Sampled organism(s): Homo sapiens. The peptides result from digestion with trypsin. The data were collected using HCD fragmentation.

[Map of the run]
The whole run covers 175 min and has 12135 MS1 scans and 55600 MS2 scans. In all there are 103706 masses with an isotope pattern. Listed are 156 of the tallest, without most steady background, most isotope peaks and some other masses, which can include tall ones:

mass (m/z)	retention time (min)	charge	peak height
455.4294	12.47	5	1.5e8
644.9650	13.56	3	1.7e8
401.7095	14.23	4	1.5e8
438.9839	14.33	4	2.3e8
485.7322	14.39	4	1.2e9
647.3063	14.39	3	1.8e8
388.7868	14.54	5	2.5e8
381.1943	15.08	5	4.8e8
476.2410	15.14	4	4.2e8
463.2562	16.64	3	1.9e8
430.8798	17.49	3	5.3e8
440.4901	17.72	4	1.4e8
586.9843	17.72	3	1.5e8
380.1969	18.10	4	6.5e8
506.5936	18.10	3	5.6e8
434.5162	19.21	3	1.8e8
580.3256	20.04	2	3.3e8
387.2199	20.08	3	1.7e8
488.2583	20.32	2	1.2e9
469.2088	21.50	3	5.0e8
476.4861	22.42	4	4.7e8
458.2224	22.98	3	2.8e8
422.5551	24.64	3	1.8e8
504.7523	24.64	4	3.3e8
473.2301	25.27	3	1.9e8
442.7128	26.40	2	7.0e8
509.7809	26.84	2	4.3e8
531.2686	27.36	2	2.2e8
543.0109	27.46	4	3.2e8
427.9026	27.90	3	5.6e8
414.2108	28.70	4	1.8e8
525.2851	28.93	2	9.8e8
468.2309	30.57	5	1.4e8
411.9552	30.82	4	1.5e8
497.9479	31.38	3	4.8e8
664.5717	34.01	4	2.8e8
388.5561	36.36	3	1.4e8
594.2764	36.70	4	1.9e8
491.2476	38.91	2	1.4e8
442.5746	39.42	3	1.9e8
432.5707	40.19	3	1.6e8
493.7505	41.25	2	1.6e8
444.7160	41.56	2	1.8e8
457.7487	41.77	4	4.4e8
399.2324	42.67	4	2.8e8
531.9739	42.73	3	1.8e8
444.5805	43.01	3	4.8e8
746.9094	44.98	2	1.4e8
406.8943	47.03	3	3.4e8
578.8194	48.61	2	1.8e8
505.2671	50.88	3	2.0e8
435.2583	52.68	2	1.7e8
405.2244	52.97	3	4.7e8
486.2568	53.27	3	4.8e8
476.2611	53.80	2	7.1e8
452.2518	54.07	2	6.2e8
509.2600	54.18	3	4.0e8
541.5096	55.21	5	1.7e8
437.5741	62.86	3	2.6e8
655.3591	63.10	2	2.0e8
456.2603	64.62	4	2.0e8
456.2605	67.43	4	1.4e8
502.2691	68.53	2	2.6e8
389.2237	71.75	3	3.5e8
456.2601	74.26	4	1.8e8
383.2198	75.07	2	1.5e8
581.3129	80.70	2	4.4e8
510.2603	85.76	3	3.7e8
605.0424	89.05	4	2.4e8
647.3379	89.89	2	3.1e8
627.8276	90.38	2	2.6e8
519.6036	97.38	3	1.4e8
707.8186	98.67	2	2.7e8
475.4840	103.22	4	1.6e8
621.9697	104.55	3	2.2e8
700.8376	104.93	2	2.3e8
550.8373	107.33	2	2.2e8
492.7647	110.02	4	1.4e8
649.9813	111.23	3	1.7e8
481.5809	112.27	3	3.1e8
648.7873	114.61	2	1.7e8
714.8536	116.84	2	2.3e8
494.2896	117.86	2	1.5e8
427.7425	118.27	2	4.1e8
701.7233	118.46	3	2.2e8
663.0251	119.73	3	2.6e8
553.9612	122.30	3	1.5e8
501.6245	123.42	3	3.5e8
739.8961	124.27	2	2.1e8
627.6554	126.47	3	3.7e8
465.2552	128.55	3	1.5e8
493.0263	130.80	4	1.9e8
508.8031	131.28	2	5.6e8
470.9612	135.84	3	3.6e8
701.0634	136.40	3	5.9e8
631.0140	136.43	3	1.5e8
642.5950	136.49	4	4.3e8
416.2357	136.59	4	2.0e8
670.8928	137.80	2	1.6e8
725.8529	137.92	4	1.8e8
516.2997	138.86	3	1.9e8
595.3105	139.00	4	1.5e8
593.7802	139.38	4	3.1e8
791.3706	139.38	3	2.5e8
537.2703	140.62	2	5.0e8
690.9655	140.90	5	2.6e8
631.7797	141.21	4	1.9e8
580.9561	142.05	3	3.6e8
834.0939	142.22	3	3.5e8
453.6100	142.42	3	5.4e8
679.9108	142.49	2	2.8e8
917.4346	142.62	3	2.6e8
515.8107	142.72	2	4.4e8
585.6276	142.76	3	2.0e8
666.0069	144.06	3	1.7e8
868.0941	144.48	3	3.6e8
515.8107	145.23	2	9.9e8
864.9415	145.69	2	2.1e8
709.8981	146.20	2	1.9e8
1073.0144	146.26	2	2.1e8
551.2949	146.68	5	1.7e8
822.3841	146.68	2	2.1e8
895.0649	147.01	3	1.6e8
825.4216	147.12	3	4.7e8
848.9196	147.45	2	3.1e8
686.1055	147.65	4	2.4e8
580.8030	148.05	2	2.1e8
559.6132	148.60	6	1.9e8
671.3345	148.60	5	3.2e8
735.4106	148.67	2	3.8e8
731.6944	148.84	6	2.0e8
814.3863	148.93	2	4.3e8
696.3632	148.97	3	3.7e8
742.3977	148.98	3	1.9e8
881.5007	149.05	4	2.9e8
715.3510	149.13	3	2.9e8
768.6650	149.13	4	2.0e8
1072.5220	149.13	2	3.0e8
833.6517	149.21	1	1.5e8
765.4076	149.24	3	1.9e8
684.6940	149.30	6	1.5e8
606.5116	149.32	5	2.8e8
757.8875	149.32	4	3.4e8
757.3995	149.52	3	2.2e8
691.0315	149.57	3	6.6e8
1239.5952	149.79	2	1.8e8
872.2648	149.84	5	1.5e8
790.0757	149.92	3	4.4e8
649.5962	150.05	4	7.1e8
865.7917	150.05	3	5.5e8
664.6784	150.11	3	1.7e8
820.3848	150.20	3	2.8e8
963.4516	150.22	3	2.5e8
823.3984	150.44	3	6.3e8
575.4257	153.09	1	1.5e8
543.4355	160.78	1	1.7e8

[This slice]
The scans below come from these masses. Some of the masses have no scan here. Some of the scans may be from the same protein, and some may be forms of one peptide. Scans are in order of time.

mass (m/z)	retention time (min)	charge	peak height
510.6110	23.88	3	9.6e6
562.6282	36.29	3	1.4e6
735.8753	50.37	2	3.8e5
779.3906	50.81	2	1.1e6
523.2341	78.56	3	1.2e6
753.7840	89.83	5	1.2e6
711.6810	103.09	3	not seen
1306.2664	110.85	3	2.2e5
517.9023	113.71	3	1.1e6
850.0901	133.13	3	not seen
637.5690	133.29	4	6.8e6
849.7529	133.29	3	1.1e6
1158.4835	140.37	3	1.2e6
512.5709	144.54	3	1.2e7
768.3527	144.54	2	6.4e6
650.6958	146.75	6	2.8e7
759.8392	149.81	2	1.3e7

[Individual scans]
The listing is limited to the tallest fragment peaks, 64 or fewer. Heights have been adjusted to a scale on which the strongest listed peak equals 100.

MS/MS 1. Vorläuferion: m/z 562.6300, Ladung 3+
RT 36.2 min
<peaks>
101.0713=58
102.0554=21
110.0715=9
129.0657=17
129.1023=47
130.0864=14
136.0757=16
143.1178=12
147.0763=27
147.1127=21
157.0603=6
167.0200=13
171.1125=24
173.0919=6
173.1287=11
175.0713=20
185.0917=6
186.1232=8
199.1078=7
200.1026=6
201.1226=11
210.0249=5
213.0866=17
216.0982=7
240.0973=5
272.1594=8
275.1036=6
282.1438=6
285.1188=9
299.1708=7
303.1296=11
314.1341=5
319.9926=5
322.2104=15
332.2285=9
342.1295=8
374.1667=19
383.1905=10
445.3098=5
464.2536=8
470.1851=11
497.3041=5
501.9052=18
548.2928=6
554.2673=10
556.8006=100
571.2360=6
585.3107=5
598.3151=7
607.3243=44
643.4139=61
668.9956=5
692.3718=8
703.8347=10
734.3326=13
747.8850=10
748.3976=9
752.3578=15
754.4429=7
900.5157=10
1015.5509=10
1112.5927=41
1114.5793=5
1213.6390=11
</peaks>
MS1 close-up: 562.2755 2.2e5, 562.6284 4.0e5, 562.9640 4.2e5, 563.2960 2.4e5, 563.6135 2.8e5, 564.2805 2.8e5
What each peak is: 147.1127 = y(1) +K; 332.2285 = y(3) +GK; 445.3098 = y(4) +L; 643.4139 = y(6) +PT; 322.2104 = y(6)(2+); 900.5157 = y(8) +EQ; 1112.5927 = y(10) +PD; 556.8006 = y(10)(2+); 1213.6390 = y(11) +T; 607.3243 = y(11)(2+); 692.3718 = y(13)(2+) +AV; 175.0713 = b(2) +SS; 303.1296 = b(3) +Q; 374.1667 = b(4) +A; 129.1023 = y(1)-18; 130.0864 = y(1)-17; 754.4429 = y(7)-17; 548.2928 = y(10)-17(2+); 598.3151 = y(11)-18(2+); 157.0603 = b(2)-18; 285.1188 = b(3)-18; 147.0763 = a(2); 143.1178 = internal AV-28; 171.1125 = internal AV; 173.1287 = internal VT-28; 185.0917 = internal PD-28; 186.1232 = internal GK; 199.1078 = internal TP; 200.1026 = internal QA; 201.1226 = internal VT; 213.0866 = internal PD; 216.0982 = internal SQ; 272.1594 = internal AVT; 299.1708 = internal QAV; 314.1341 = internal TPD; 342.1295 = internal PDE; 470.1851 = internal PDEQ; 497.3041 = internal PTLGK; 101.0713 = Imm-Q; 102.0554 = Imm-E
Top candidate: SSQAVTPDEQPTLGKK [99%]

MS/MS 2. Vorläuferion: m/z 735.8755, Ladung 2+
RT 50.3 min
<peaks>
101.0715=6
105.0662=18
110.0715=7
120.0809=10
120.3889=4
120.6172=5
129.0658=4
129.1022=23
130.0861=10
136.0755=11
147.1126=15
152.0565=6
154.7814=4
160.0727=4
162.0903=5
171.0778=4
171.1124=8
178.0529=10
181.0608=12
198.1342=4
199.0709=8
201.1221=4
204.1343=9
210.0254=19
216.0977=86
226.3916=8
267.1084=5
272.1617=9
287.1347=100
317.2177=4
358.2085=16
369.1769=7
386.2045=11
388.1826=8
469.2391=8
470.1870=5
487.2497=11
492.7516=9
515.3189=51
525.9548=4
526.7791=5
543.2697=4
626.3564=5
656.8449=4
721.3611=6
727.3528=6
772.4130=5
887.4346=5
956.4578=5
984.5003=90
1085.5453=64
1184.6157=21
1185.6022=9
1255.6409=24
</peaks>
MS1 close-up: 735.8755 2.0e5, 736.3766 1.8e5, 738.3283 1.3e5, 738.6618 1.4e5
What each peak is: 147.1126 = y(1) +K; 204.1343 = y(2) +G; 317.2177 = y(3) +L; 515.3189 = y(5) +PT; 772.4130 = y(7) +EQ; 984.5003 = y(9) +PD; 492.7516 = y(9)(2+); 1085.5453 = y(10) +T; 543.2697 = y(10)(2+); 1184.6157 = y(11) +V; 1255.6409 = y(12) +A; 216.0977 = b(2) +SQ; 287.1347 = b(3) +A; 386.2045 = b(4) +V; 487.2497 = b(5) +T; 129.1022 = y(1)-18; 130.0861 = y(1)-17; 626.3564 = y(6)-17; 199.0709 = b(2)-17; 369.1769 = b(4)-17; 469.2391 = b(5)-18; 358.2085 = a(4); 727.3528 = parent-17(2+); 171.1124 = internal AV; 201.1221 = internal VT; 272.1617 = internal AVT; 470.1870 = internal PDEQ; 101.0715 = Imm-Q
Top candidate: SQAVTPDEQPTLGK [99%]

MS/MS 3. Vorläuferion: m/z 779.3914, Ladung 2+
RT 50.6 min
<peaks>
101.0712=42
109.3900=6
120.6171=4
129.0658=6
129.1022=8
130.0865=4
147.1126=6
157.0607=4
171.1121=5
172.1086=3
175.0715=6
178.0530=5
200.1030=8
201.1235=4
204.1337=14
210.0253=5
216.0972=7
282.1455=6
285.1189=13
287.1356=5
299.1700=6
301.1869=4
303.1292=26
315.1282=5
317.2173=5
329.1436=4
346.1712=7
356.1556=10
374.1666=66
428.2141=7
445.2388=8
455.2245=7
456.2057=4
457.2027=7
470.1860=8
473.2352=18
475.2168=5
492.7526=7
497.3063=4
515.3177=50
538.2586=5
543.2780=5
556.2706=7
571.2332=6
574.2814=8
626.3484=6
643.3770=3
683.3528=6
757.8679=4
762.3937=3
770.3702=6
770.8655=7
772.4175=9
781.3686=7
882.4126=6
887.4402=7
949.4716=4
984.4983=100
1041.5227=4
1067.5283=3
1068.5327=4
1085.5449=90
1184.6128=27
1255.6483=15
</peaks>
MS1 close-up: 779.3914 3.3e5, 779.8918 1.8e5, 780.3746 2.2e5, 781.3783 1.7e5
Compared with scan 2, this peptide measures about 87.03 Da heavier. Shared peaks include that scan's y(5), y(7), y(9), y(9)(2+), y(10), y(10)(2+), y(11) and y(12). Shifted by that mass: that scan's b(2) to 303.1292 (b(3) here), b(3) to 374.1666 (b(4) here), b(4) to 473.2352 (b(5) here), b(5) to 574.2814 (b(6) here).
What each peak is: 147.1126 = y(1) +K; 204.1337 = y(2) +G; 317.2173 = y(3) +L; 515.3177 = y(5) +PT; 643.3770 = y(6) +Q; 772.4175 = y(7) +E; 887.4402 = y(8) +D; 984.4983 = y(9) +P; 492.7526 = y(9)(2+); 1085.5449 = y(10) +T; 543.2780 = y(10)(2+); 1184.6128 = y(11) +V; 1255.6483 = y(12) +A; 175.0715 = b(2) +SS; 303.1292 = b(3) +Q; 374.1666 = b(4) +A; 473.2352 = b(5) +V; 574.2814 = b(6) +T; 129.1022 = y(1)-18; 130.0865 = y(1)-17; 497.3063 = y(5)-18; 626.3484 = y(6)-17; 1067.5283 = y(10)-18; 683.3528 = y(13)-18(2+); 157.0607 = b(2)-18; 285.1189 = b(3)-18; 356.1556 = b(4)-18; 455.2245 = b(5)-18; 456.2057 = b(5)-17; 556.2706 = b(6)-18; 346.1712 = a(4); 445.2388 = a(5); 171.1121 = internal AV; 172.1086 = internal QA-28; 200.1030 = internal QA; 201.1235 = internal VT; 216.0972 = internal SQ; 287.1356 = internal SQA; 299.1700 = internal QAV; 470.1860 = internal PDEQ; 101.0712 = Imm-Q; 1068.5327 = y(10)-18 iso1
Top candidate: SSQAVTPDEQPTLGK [99%]

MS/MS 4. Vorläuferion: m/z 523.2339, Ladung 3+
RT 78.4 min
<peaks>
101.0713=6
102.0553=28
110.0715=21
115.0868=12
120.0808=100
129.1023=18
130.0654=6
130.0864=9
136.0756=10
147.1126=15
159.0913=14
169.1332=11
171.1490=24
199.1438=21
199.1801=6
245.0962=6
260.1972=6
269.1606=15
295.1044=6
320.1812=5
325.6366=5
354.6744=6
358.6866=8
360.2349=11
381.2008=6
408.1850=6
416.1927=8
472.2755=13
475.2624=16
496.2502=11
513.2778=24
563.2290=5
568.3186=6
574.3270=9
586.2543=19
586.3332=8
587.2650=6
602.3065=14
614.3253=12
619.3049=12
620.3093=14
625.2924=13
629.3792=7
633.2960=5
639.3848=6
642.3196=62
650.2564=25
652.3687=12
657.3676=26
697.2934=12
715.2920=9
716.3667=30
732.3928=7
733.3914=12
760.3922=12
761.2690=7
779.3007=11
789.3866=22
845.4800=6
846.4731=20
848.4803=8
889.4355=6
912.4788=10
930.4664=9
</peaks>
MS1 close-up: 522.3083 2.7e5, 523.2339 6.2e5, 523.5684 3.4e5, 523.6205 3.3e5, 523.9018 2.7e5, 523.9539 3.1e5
What each peak is: 269.1606 = y(2) +HL; 416.1927 = y(3) +M[Oxidation]; 563.2290 = y(4) +M[Oxidation]; 650.2564 = y(5) +S; 325.6366 = y(5)(2+); 779.3007 = y(6) +E; 513.2778 = b(4); 642.3196 = b(5) +E; 789.3866 = b(6) +F; 496.2502 = b(4)-17; 625.2924 = b(5)-17; 101.0713 = a(1); 614.3253 = a(5); 102.0553 = Imm-E; 110.0715 = Imm-H; 120.0808 = Imm-F
Top candidate: QRIDEFESM[Oxidation]M[Oxidation]HL [99%]
Probable second peptide in the scan: SRLQTAPVPM[Oxidation]PDLK (3+, m/z 523.62): 147.1126 = y(1); 260.1972 = y(2); 472.2755 = y(4); 586.3332 = b(5); 657.3676 = b(6); 716.3667 = y(6); 912.4788 = y(8)

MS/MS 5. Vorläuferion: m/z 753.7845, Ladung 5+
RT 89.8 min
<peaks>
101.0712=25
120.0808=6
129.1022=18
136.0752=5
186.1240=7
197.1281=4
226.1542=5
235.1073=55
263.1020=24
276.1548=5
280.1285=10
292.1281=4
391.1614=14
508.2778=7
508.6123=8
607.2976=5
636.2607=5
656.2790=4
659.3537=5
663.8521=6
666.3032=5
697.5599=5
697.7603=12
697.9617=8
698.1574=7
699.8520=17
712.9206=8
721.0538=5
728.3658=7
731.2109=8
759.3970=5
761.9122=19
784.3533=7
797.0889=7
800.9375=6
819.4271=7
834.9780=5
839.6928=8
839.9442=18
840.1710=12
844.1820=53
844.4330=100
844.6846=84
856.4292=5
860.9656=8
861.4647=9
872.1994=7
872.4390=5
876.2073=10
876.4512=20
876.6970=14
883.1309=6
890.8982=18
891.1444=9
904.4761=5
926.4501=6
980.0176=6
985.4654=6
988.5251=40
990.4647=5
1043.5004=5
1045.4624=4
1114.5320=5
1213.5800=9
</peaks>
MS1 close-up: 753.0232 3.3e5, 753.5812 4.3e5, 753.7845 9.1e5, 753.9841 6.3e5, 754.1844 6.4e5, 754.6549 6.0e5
What each peak is: 276.1548 = y(2) +EK; 819.4271 = y(7); 1043.5004 = y(9) +SH; 1114.5320 = y(10) +A; 663.8521 = y(12)(2+) +IV; 761.9122 = y(14)(2+) +PV; 508.2778 = y(14)(3+); 860.9656 = y(16)(2+) +PT; 904.4761 = y(17)(2+) +S; 988.5251 = y(19)(2+) +PA; 659.3537 = y(19)(3+); 721.0538 = y(21)(3+) +GK; 759.3970 = y(22)(3+) +D; 797.0889 = y(23)(3+) +L; 263.1020 = b(2) +DF; 391.1614 = b(3) +Q; 990.4647 = b(9); 129.1022 = y(1)-18; 980.0176 = y(19)-17(2+); 235.1073 = a(2); 101.0712 = Imm-Q; 120.0808 = Imm-F; 508.6123 = y(14)(3+) iso1; 861.4647 = y(16)(2+) iso1
Top candidate: DFQPSRSTAQQELDGKPASPTPVIVASHTANKEEK picked at isotope +1 [90%]

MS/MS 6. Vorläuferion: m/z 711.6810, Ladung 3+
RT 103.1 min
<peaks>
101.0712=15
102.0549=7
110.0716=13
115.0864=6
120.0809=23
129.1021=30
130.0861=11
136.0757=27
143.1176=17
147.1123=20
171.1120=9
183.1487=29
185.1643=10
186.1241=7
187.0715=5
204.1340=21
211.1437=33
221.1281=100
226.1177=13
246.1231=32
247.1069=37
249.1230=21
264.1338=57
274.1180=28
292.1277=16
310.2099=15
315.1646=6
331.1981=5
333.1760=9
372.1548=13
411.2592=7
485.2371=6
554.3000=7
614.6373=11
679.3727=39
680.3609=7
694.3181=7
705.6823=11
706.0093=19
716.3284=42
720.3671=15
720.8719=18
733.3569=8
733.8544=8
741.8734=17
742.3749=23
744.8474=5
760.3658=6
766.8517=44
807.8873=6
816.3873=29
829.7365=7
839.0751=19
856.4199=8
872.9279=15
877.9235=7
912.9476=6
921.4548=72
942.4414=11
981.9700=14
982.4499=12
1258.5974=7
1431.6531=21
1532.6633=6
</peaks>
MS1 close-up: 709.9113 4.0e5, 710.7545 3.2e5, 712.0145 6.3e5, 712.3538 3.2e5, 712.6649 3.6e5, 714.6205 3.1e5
What each peak is: 147.1123 = y(1) +K; 204.1340 = y(2) +G; 333.1760 = y(3) +E; 1431.6531 = y(12); 716.3284 = y(12)(2+); 766.8517 = y(13)(2+) +T; 816.3873 = y(14)(2+) +V; 872.9279 = y(15)(2+) +L; 921.4548 = y(16)(2+) +P; 614.6373 = y(16)(3+); 292.1277 = b(2) +QY; 129.1021 = y(1)-18; 130.0861 = y(1)-17; 186.1241 = y(2)-18; 315.1646 = y(3)-18; 912.9476 = y(16)-17(2+); 274.1180 = b(2)-18; 372.1548 = b(3)-17; 485.2371 = b(4)-17; 101.0712 = a(1); 264.1338 = a(2); 705.6823 = parent-18(3+); 706.0093 = parent-17(3+); 183.1487 = internal PL-28; 187.0715 = internal EG; 211.1437 = internal PL; 310.2099 = internal PLV; 411.2592 = internal PLVT; 102.0549 = Imm-E; 136.0757 = Imm-Y
Top candidate: QYPLVTPNEERNVMEEGK [90%]

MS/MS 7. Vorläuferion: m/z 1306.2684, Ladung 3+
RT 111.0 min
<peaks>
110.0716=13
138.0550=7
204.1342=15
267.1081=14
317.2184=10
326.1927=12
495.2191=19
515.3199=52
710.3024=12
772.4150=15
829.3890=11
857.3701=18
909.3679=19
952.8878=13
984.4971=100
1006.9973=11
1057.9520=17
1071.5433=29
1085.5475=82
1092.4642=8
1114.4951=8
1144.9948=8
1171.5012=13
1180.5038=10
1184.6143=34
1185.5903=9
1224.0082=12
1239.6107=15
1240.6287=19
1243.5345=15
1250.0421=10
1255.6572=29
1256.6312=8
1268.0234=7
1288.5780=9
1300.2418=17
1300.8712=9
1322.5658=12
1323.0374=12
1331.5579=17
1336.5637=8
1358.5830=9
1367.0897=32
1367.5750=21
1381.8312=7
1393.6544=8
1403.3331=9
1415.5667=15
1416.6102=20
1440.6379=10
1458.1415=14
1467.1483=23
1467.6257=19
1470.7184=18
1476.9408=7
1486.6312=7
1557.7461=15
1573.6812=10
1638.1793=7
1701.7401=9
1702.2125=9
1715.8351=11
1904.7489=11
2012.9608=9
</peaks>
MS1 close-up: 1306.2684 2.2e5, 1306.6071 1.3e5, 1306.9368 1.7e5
Relative to scan 3, the neutral mass is about 2359.02 Da heavier. The peaks in common include that scan's y(2), y(3), y(5), y(7), y(9), y(10), y(11) and y(12).
What each peak is: 204.1342 = y(2) +GK; 317.2184 = y(3) +L; 515.3199 = y(5) +PT; 772.4150 = y(7) +EQ; 984.4971 = y(9) +PD; 1085.5475 = y(10) +T; 1184.6143 = y(11) +V; 1255.6572 = y(12) +A; 1470.7184 = y(14) +SQ; 1557.7461 = y(15) +S; 1715.8351 = y(17) +SA; 1006.9973 = y(20)(2+) +PLS; 267.1081 = b(2) +HE; 495.2191 = b(4) +EV; 710.3024 = b(6) +SQ; 857.3701 = b(7) +F; 1114.4951 = b(9) +KE; 1243.5345 = b(10) +E; 1486.6312 = b(13) +GDA; 1573.6812 = b(14) +S; 909.3679 = b(16)(2+) +ED; 1904.7489 = b(17) +S; 952.8878 = b(17)(2+); 1057.9520 = b(19)(2+) +PL; 1144.9948 = b(21)(2+) +SS; 1180.5038 = b(22)(2+) +A; 1224.0082 = b(23)(2+) +S; 1331.5579 = b(25)(2+) +SQ; 1367.0897 = b(26)(2+) +A; 1416.6102 = b(27)(2+) +V; 1467.1483 = b(28)(2+) +T; 1701.7401 = b(32)(2+); 1393.6544 = y(28)-17(2+); 1092.4642 = b(20)-18(2+); 1171.5012 = b(22)-18(2+); 1322.5658 = b(25)-18(2+); 1323.0374 = b(25)-17(2+); 1358.5830 = b(26)-17(2+); 1458.1415 = b(28)-18(2+); 1300.2418 = parent-18(3+); 110.0716 = Imm-H
Top candidate: HEEVSQFKEEGDASEDSPLSSASSQAVTPDEQPTLGK [99%]

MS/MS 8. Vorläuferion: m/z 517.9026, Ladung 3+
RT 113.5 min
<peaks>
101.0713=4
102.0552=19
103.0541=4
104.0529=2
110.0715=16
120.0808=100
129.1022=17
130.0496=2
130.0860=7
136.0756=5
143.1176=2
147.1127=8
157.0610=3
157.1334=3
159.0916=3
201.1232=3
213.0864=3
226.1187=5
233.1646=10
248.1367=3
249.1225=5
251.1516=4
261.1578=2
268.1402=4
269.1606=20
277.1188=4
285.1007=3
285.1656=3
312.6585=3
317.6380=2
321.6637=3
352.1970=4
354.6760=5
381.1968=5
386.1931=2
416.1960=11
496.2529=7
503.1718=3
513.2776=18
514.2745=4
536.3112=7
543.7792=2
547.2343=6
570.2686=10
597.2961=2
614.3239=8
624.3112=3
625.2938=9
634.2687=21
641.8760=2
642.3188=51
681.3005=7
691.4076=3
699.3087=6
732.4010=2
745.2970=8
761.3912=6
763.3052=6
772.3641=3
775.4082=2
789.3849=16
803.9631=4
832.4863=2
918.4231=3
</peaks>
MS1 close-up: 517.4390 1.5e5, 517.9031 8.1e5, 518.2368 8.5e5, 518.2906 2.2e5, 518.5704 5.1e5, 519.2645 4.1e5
Against scan 4, this peptide measures about 15.99 Da lighter. Shared peaks include that scan's b(4), b(5), b(6), y(2) and y(3). Shifted by that mass, divided by the ion's charge: that scan's y(4) to 547.2343, y(5) to 634.2687, y(5)(2+) to 317.6380, y(6) to 763.3052.
What each peak is: 269.1606 = y(2) +HL; 416.1960 = y(3) +M[Oxidation]; 547.2343 = y(4) +M; 634.2687 = y(5) +S; 317.6380 = y(5)(2+); 763.3052 = y(6) +E; 285.1656 = b(2) +QR; 513.2776 = b(4) +ID; 642.3188 = b(5) +E; 321.6637 = b(5)(2+); 789.3849 = b(6) +F; 918.4231 = b(7) +E; 251.1516 = y(2)-18; 352.1970 = y(3)-64; 570.2686 = y(5)-64; 699.3087 = y(6)-64; 745.2970 = y(6)-18; 268.1402 = b(2)-17; 496.2529 = b(4)-17; 248.1367 = b(4)-18(2+); 624.3112 = b(5)-18; 625.2938 = b(5)-17; 312.6585 = b(5)-18(2+); 772.3641 = b(6)-17; 386.1931 = b(6)-18(2+); 101.0713 = a(1); 614.3239 = a(5); 761.3912 = a(6); 249.1225 = internal EF-28; 277.1188 = internal EF; 285.1007 = internal M[Oxidation]H; 503.1718 = internal SMM[Oxidation]H; 102.0552 = Imm-E; 104.0529 = Imm-M; 110.0715 = Imm-H; 120.0808 = Imm-F
Top candidate: QRIDEFESMM[Oxidation]HL [90%] or QRIDEFESM[Oxidation]MHL [5%]
Too few site-determining ions to place the modification firmly.

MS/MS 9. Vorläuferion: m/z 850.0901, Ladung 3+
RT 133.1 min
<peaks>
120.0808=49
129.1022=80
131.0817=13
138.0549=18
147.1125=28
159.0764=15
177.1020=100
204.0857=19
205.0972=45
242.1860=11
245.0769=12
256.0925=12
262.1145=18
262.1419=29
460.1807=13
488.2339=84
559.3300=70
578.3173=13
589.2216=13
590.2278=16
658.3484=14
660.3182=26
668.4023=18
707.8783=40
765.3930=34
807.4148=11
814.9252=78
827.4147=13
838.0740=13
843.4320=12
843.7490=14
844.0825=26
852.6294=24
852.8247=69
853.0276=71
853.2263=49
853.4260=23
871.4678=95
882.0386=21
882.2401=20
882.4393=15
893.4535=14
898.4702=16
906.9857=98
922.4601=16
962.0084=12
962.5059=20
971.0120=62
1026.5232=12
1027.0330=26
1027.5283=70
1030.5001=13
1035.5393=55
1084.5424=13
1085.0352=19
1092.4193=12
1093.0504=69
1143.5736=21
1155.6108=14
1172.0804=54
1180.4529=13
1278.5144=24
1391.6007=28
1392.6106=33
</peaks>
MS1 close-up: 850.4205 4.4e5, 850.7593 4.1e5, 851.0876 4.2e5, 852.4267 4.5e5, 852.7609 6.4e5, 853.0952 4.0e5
What each peak is: 147.1125 = y(1) +K; 559.3300 = y(4) +QRQ; 658.3484 = y(11)(2+); 707.8783 = y(12)(2+) +V; 765.3930 = y(13)(2+) +D; 814.9252 = y(14)(2+) +V; 871.4678 = y(15)(2+) +I; 906.9857 = y(16)(2+) +A; 971.0120 = y(17)(2+) +Q; 1035.5393 = y(18)(2+) +E; 1093.0504 = y(19)(2+) +D; 1143.5736 = y(20)(2+) +T; 1172.0804 = y(21)(2+) +G; 205.0972 = b(2) +GF; 129.1022 = y(1)-18; 898.4702 = y(16)-17(2+); 962.0084 = y(17)-18(2+); 962.5059 = y(17)-17(2+); 1026.5232 = y(18)-18(2+); 1084.5424 = y(19)-17(2+); 460.1807 = b(5)-18; 589.2216 = b(6)-18; 177.1020 = a(2); 843.7490 = parent-18(3+); 844.0825 = parent-17(3+); 131.0817 = internal GT-28; 159.0764 = internal GT; 245.0769 = internal DE; 120.0808 = Imm-F; 590.2278 = b(6)-18 iso1; 1027.0330 = y(18)-18(2+) iso1; 1085.0352 = y(19)-17(2+) iso1
Top candidate: GFGTDEQAIVDVVANRSNDQRQK picked at isotope +1 [99%]

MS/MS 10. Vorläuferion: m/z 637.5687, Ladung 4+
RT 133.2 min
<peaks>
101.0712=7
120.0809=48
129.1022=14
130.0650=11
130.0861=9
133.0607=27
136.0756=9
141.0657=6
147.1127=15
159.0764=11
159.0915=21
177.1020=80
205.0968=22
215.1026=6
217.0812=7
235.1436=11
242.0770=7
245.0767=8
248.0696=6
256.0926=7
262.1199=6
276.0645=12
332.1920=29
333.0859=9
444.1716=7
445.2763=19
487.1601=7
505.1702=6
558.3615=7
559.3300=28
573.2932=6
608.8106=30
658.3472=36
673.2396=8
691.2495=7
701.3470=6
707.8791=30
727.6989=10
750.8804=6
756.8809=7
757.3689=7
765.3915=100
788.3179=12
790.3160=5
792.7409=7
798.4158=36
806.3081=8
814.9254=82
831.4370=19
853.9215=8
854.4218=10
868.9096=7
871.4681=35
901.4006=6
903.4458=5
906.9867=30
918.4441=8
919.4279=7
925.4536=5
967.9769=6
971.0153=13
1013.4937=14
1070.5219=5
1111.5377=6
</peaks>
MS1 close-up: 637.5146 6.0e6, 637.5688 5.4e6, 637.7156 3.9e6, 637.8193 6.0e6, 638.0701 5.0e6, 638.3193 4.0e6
What each peak is: 147.1127 = y(1) +K; 559.3300 = y(4) +QRQ; 573.2932 = y(9)(2+); 608.8106 = y(10)(2+) +A; 658.3472 = y(11)(2+) +V; 707.8791 = y(12)(2+) +V; 765.3915 = y(13)(2+) +D; 814.9254 = y(14)(2+) +V; 871.4681 = y(15)(2+) +I; 906.9867 = y(16)(2+) +A; 971.0153 = y(17)(2+) +Q; 205.0968 = b(2) +GF; 262.1199 = b(3) +G; 129.1022 = y(1)-18; 130.0861 = y(1)-17; 756.8809 = y(13)-17(2+); 788.3179 = b(8)-18; 901.4006 = b(9)-18; 177.1020 = a(2); 141.0657 = internal GT-18; 159.0764 = internal GT; 215.1026 = internal VD; 217.0812 = internal TD; 245.0767 = internal DE; 444.1716 = internal DEQA; 101.0712 = Imm-Q; 120.0809 = Imm-F
Top candidate: GFGTDEQAIVDVVANRSNDQRQK [99%]

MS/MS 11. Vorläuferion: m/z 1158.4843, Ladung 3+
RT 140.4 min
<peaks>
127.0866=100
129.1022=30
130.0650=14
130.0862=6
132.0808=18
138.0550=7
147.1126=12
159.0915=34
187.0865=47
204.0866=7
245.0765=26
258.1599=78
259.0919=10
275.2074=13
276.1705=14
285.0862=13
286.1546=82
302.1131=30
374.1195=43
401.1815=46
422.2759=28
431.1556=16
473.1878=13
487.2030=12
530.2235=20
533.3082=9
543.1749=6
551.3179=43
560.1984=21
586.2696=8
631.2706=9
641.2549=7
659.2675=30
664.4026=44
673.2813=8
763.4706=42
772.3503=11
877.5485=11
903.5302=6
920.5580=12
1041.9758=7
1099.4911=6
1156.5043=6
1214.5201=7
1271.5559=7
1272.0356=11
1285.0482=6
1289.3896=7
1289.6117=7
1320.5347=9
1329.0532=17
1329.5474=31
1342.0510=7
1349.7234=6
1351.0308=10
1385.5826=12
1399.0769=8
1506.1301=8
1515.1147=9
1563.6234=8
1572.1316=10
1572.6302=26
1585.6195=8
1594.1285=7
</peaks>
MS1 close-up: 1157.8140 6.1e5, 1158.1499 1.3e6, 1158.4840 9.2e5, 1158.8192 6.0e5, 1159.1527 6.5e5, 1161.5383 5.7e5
What each peak is: 147.1126 = y(1) +K; 275.2074 = y(2) +K; 422.2759 = y(3) +F; 551.3179 = y(4) +E; 664.4026 = y(5) +I; 763.4706 = y(6) +V; 286.1546 = b(2) +VW; 401.1815 = b(3) +D; 530.2235 = b(4) +E; 659.2675 = b(5) +E; 772.3503 = b(6) +I; 129.1022 = y(1)-18; 130.0862 = y(1)-17; 533.3082 = y(4)-18; 641.2549 = b(5)-18; 258.1599 = a(2); 631.2706 = a(5); 245.0765 = internal DE; 259.0919 = internal EE; 276.1705 = internal FK; 302.1131 = internal WD; 374.1195 = internal DEE; 431.1556 = internal WDE; 473.1878 = internal EIDD; 487.2030 = internal DEEI; 560.1984 = internal WDEE; 159.0915 = Imm-W
Top candidate: VWDEEIDDDDDDNC[Carbamidomethyl]NN[Deamidated]DEDEVRVIEFKK picked at isotope +2 [25%] or VWDEEIDDDDDDNC[Carbamidomethyl]N[Deamidated]NDEDEVRVIEFKK picked at isotope +2 [25%] or VWDEEIDDDDDDN[Deamidated]C[Carbamidomethyl]NNDEDEVRVIEFKK picked at isotope +2 [20%] or VWDEEIDDDDDDNC[Carbamidomethyl]NNDEDEVRVIEFKK picked at isotope +3 [20%]
Deamidation and a 13C precursor both add about 1 Da.

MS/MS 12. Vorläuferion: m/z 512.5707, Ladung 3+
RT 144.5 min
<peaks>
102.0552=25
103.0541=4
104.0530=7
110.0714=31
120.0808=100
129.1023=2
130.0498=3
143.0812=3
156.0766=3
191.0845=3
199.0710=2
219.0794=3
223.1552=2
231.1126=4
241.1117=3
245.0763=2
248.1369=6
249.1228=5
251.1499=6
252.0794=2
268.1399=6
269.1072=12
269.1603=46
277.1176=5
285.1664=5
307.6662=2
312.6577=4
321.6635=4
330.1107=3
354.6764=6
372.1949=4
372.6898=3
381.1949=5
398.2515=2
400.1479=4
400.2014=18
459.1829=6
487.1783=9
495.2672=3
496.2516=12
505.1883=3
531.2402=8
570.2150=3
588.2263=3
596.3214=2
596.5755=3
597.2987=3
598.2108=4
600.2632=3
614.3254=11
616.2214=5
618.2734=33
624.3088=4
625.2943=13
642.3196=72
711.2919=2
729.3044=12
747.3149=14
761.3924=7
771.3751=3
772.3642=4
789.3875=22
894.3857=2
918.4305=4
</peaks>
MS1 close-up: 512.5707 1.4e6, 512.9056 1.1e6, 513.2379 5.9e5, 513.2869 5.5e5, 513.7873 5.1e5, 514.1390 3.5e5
Against scan 8, this peptide measures about 16.00 Da lighter. The peaks in common include that scan's b(2), b(5), b(5)(2+), b(6), b(7) and y(2). Moved by the same mass: scan 8's y(3) to 400.2014, y(4) to 531.2402, y(5) to 618.2734, y(6) to 747.3149.
What each peak is: 269.1603 = y(2) +HL; 400.2014 = y(3) +M; 531.2402 = y(4) +M; 618.2734 = y(5) +S; 747.3149 = y(6) +E; 894.3857 = y(7) +F; 285.1664 = b(2) +QR; 398.2515 = b(3) +I; 642.3196 = b(5) +DE; 321.6635 = b(5)(2+); 789.3875 = b(6) +F; 918.4305 = b(7) +E; 251.1499 = y(2)-18; 600.2632 = y(5)-18; 729.3044 = y(6)-18; 268.1399 = b(2)-17; 495.2672 = b(4)-18; 496.2516 = b(4)-17; 248.1369 = b(4)-18(2+); 624.3088 = b(5)-18; 625.2943 = b(5)-17; 312.6577 = b(5)-18(2+); 771.3751 = b(6)-18; 772.3642 = b(6)-17; 614.3254 = a(5); 761.3924 = a(6); 191.0845 = internal SM-28; 219.0794 = internal SM; 241.1117 = internal MH-28; 245.0763 = internal DE; 249.1228 = internal EF-28; 269.1072 = internal MH; 277.1176 = internal EF; 400.1479 = internal MMH; 487.1783 = internal SMMH; 102.0552 = Imm-E; 104.0530 = Imm-M; 110.0714 = Imm-H; 120.0808 = Imm-F
Top candidate: QRIDEFESMMHL [99%]

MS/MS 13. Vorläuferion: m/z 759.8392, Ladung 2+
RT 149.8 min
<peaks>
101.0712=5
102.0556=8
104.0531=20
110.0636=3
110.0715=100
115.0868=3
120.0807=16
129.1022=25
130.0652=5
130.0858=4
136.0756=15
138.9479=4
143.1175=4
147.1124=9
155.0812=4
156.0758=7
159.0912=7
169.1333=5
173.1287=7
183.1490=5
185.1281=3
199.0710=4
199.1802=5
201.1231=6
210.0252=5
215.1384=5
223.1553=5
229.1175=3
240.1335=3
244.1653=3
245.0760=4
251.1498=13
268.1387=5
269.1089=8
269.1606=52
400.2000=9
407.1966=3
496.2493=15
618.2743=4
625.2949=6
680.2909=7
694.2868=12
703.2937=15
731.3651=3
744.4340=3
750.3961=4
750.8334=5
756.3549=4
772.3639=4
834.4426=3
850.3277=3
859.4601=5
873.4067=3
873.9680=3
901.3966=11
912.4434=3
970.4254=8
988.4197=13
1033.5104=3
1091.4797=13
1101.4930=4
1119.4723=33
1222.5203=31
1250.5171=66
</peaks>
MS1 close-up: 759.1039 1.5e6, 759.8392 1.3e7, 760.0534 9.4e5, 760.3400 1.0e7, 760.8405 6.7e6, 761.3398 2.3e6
Against scan 12, the neutral mass is about 17.03 Da lighter. The peaks in common include that scan's y(2), y(3) and y(5). Moved by the same mass: scan 12's b(2) to 268.1387, b(5) to 625.2949, b(6) to 772.3639, b(7) to 901.3966.
What each peak is: 269.1606 = y(2) +HL; 400.2000 = y(3) +M; 618.2743 = y(5) +SM; 268.1387 = b(2) +[Gln->pyro-Glu]-QR; 496.2493 = b(4) +ID; 625.2949 = b(5) +E; 772.3639 = b(6) +F; 901.3966 = b(7) +E; 988.4197 = b(8) +S; 1119.4723 = b(9) +M; 1250.5171 = b(10) +M; 694.2868 = b(11)(2+) +H; 251.1498 = y(2)-18; 970.4254 = b(8)-18; 873.4067 = a(7); 1091.4797 = a(9); 1222.5203 = a(10); 750.8334 = parent-18(2+); 201.1231 = internal ID-28; 229.1175 = internal ID; 245.0760 = internal DE; 101.0712 = Imm-Q; 102.0556 = Imm-E; 104.0531 = Imm-M; 110.0715 = Imm-H; 120.0807 = Imm-F
Top candidate: [Gln->pyro-Glu]-QRIDEFESMMHL [99%]

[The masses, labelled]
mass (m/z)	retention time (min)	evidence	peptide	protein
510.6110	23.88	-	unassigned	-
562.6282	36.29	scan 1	SSQAVTPDEQPTLGKK	ERMN
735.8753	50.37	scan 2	SQAVTPDEQPTLGK	ERMN
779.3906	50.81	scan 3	SSQAVTPDEQPTLGK	ERMN
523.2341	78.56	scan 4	QRIDEFESM[Oxidation]M[Oxidation]HL	ERMN
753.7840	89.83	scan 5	DFQPSRSTAQQELDGKPASPTPVIVASHTANKEEK picked at isotope +1	COPB2
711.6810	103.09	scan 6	QYPLVTPNEERNVMEEGK	COPB2
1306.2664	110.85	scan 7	HEEVSQFKEEGDASEDSPLSSASSQAVTPDEQPTLGK	ERMN
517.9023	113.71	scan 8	QRIDEFESMM[Oxidation]HL (site uncertain)	ERMN
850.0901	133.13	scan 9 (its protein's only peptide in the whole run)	GFGTDEQAIVDVVANRSNDQRQK picked at isotope +1	ANXA7 (rests on one peptide)
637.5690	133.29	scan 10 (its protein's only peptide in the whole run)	GFGTDEQAIVDVVANRSNDQRQK	ANXA7 (rests on one peptide)
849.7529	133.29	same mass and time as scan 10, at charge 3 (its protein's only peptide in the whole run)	GFGTDEQAIVDVVANRSNDQRQK	ANXA7 (rests on one peptide)
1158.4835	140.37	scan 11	VWDEEIDDDDDDNC[Carbamidomethyl]NN[Deamidated]DEDEVRVIEFKK picked at isotope +2 (uncertain)	ERMN
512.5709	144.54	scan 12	QRIDEFESMMHL	ERMN
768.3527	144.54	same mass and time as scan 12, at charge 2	QRIDEFESMMHL	ERMN
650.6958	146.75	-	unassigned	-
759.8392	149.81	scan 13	[Gln->pyro-Glu]-QRIDEFESMMHL	ERMN

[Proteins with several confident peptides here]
- Scans 1, 2, 3, 4, 7, 8, 11, 12 and 13: 6 peptides of Ermin (ERMN, Q8TAM6). These scans cover residues 181-208, 210-247 and 273-284 of its 284 residues.
- Scans 5 and 6: 2 peptides of Coatomer subunit beta' (COPB2, P35606). These scans cover residues 823-875 of its 906 residues.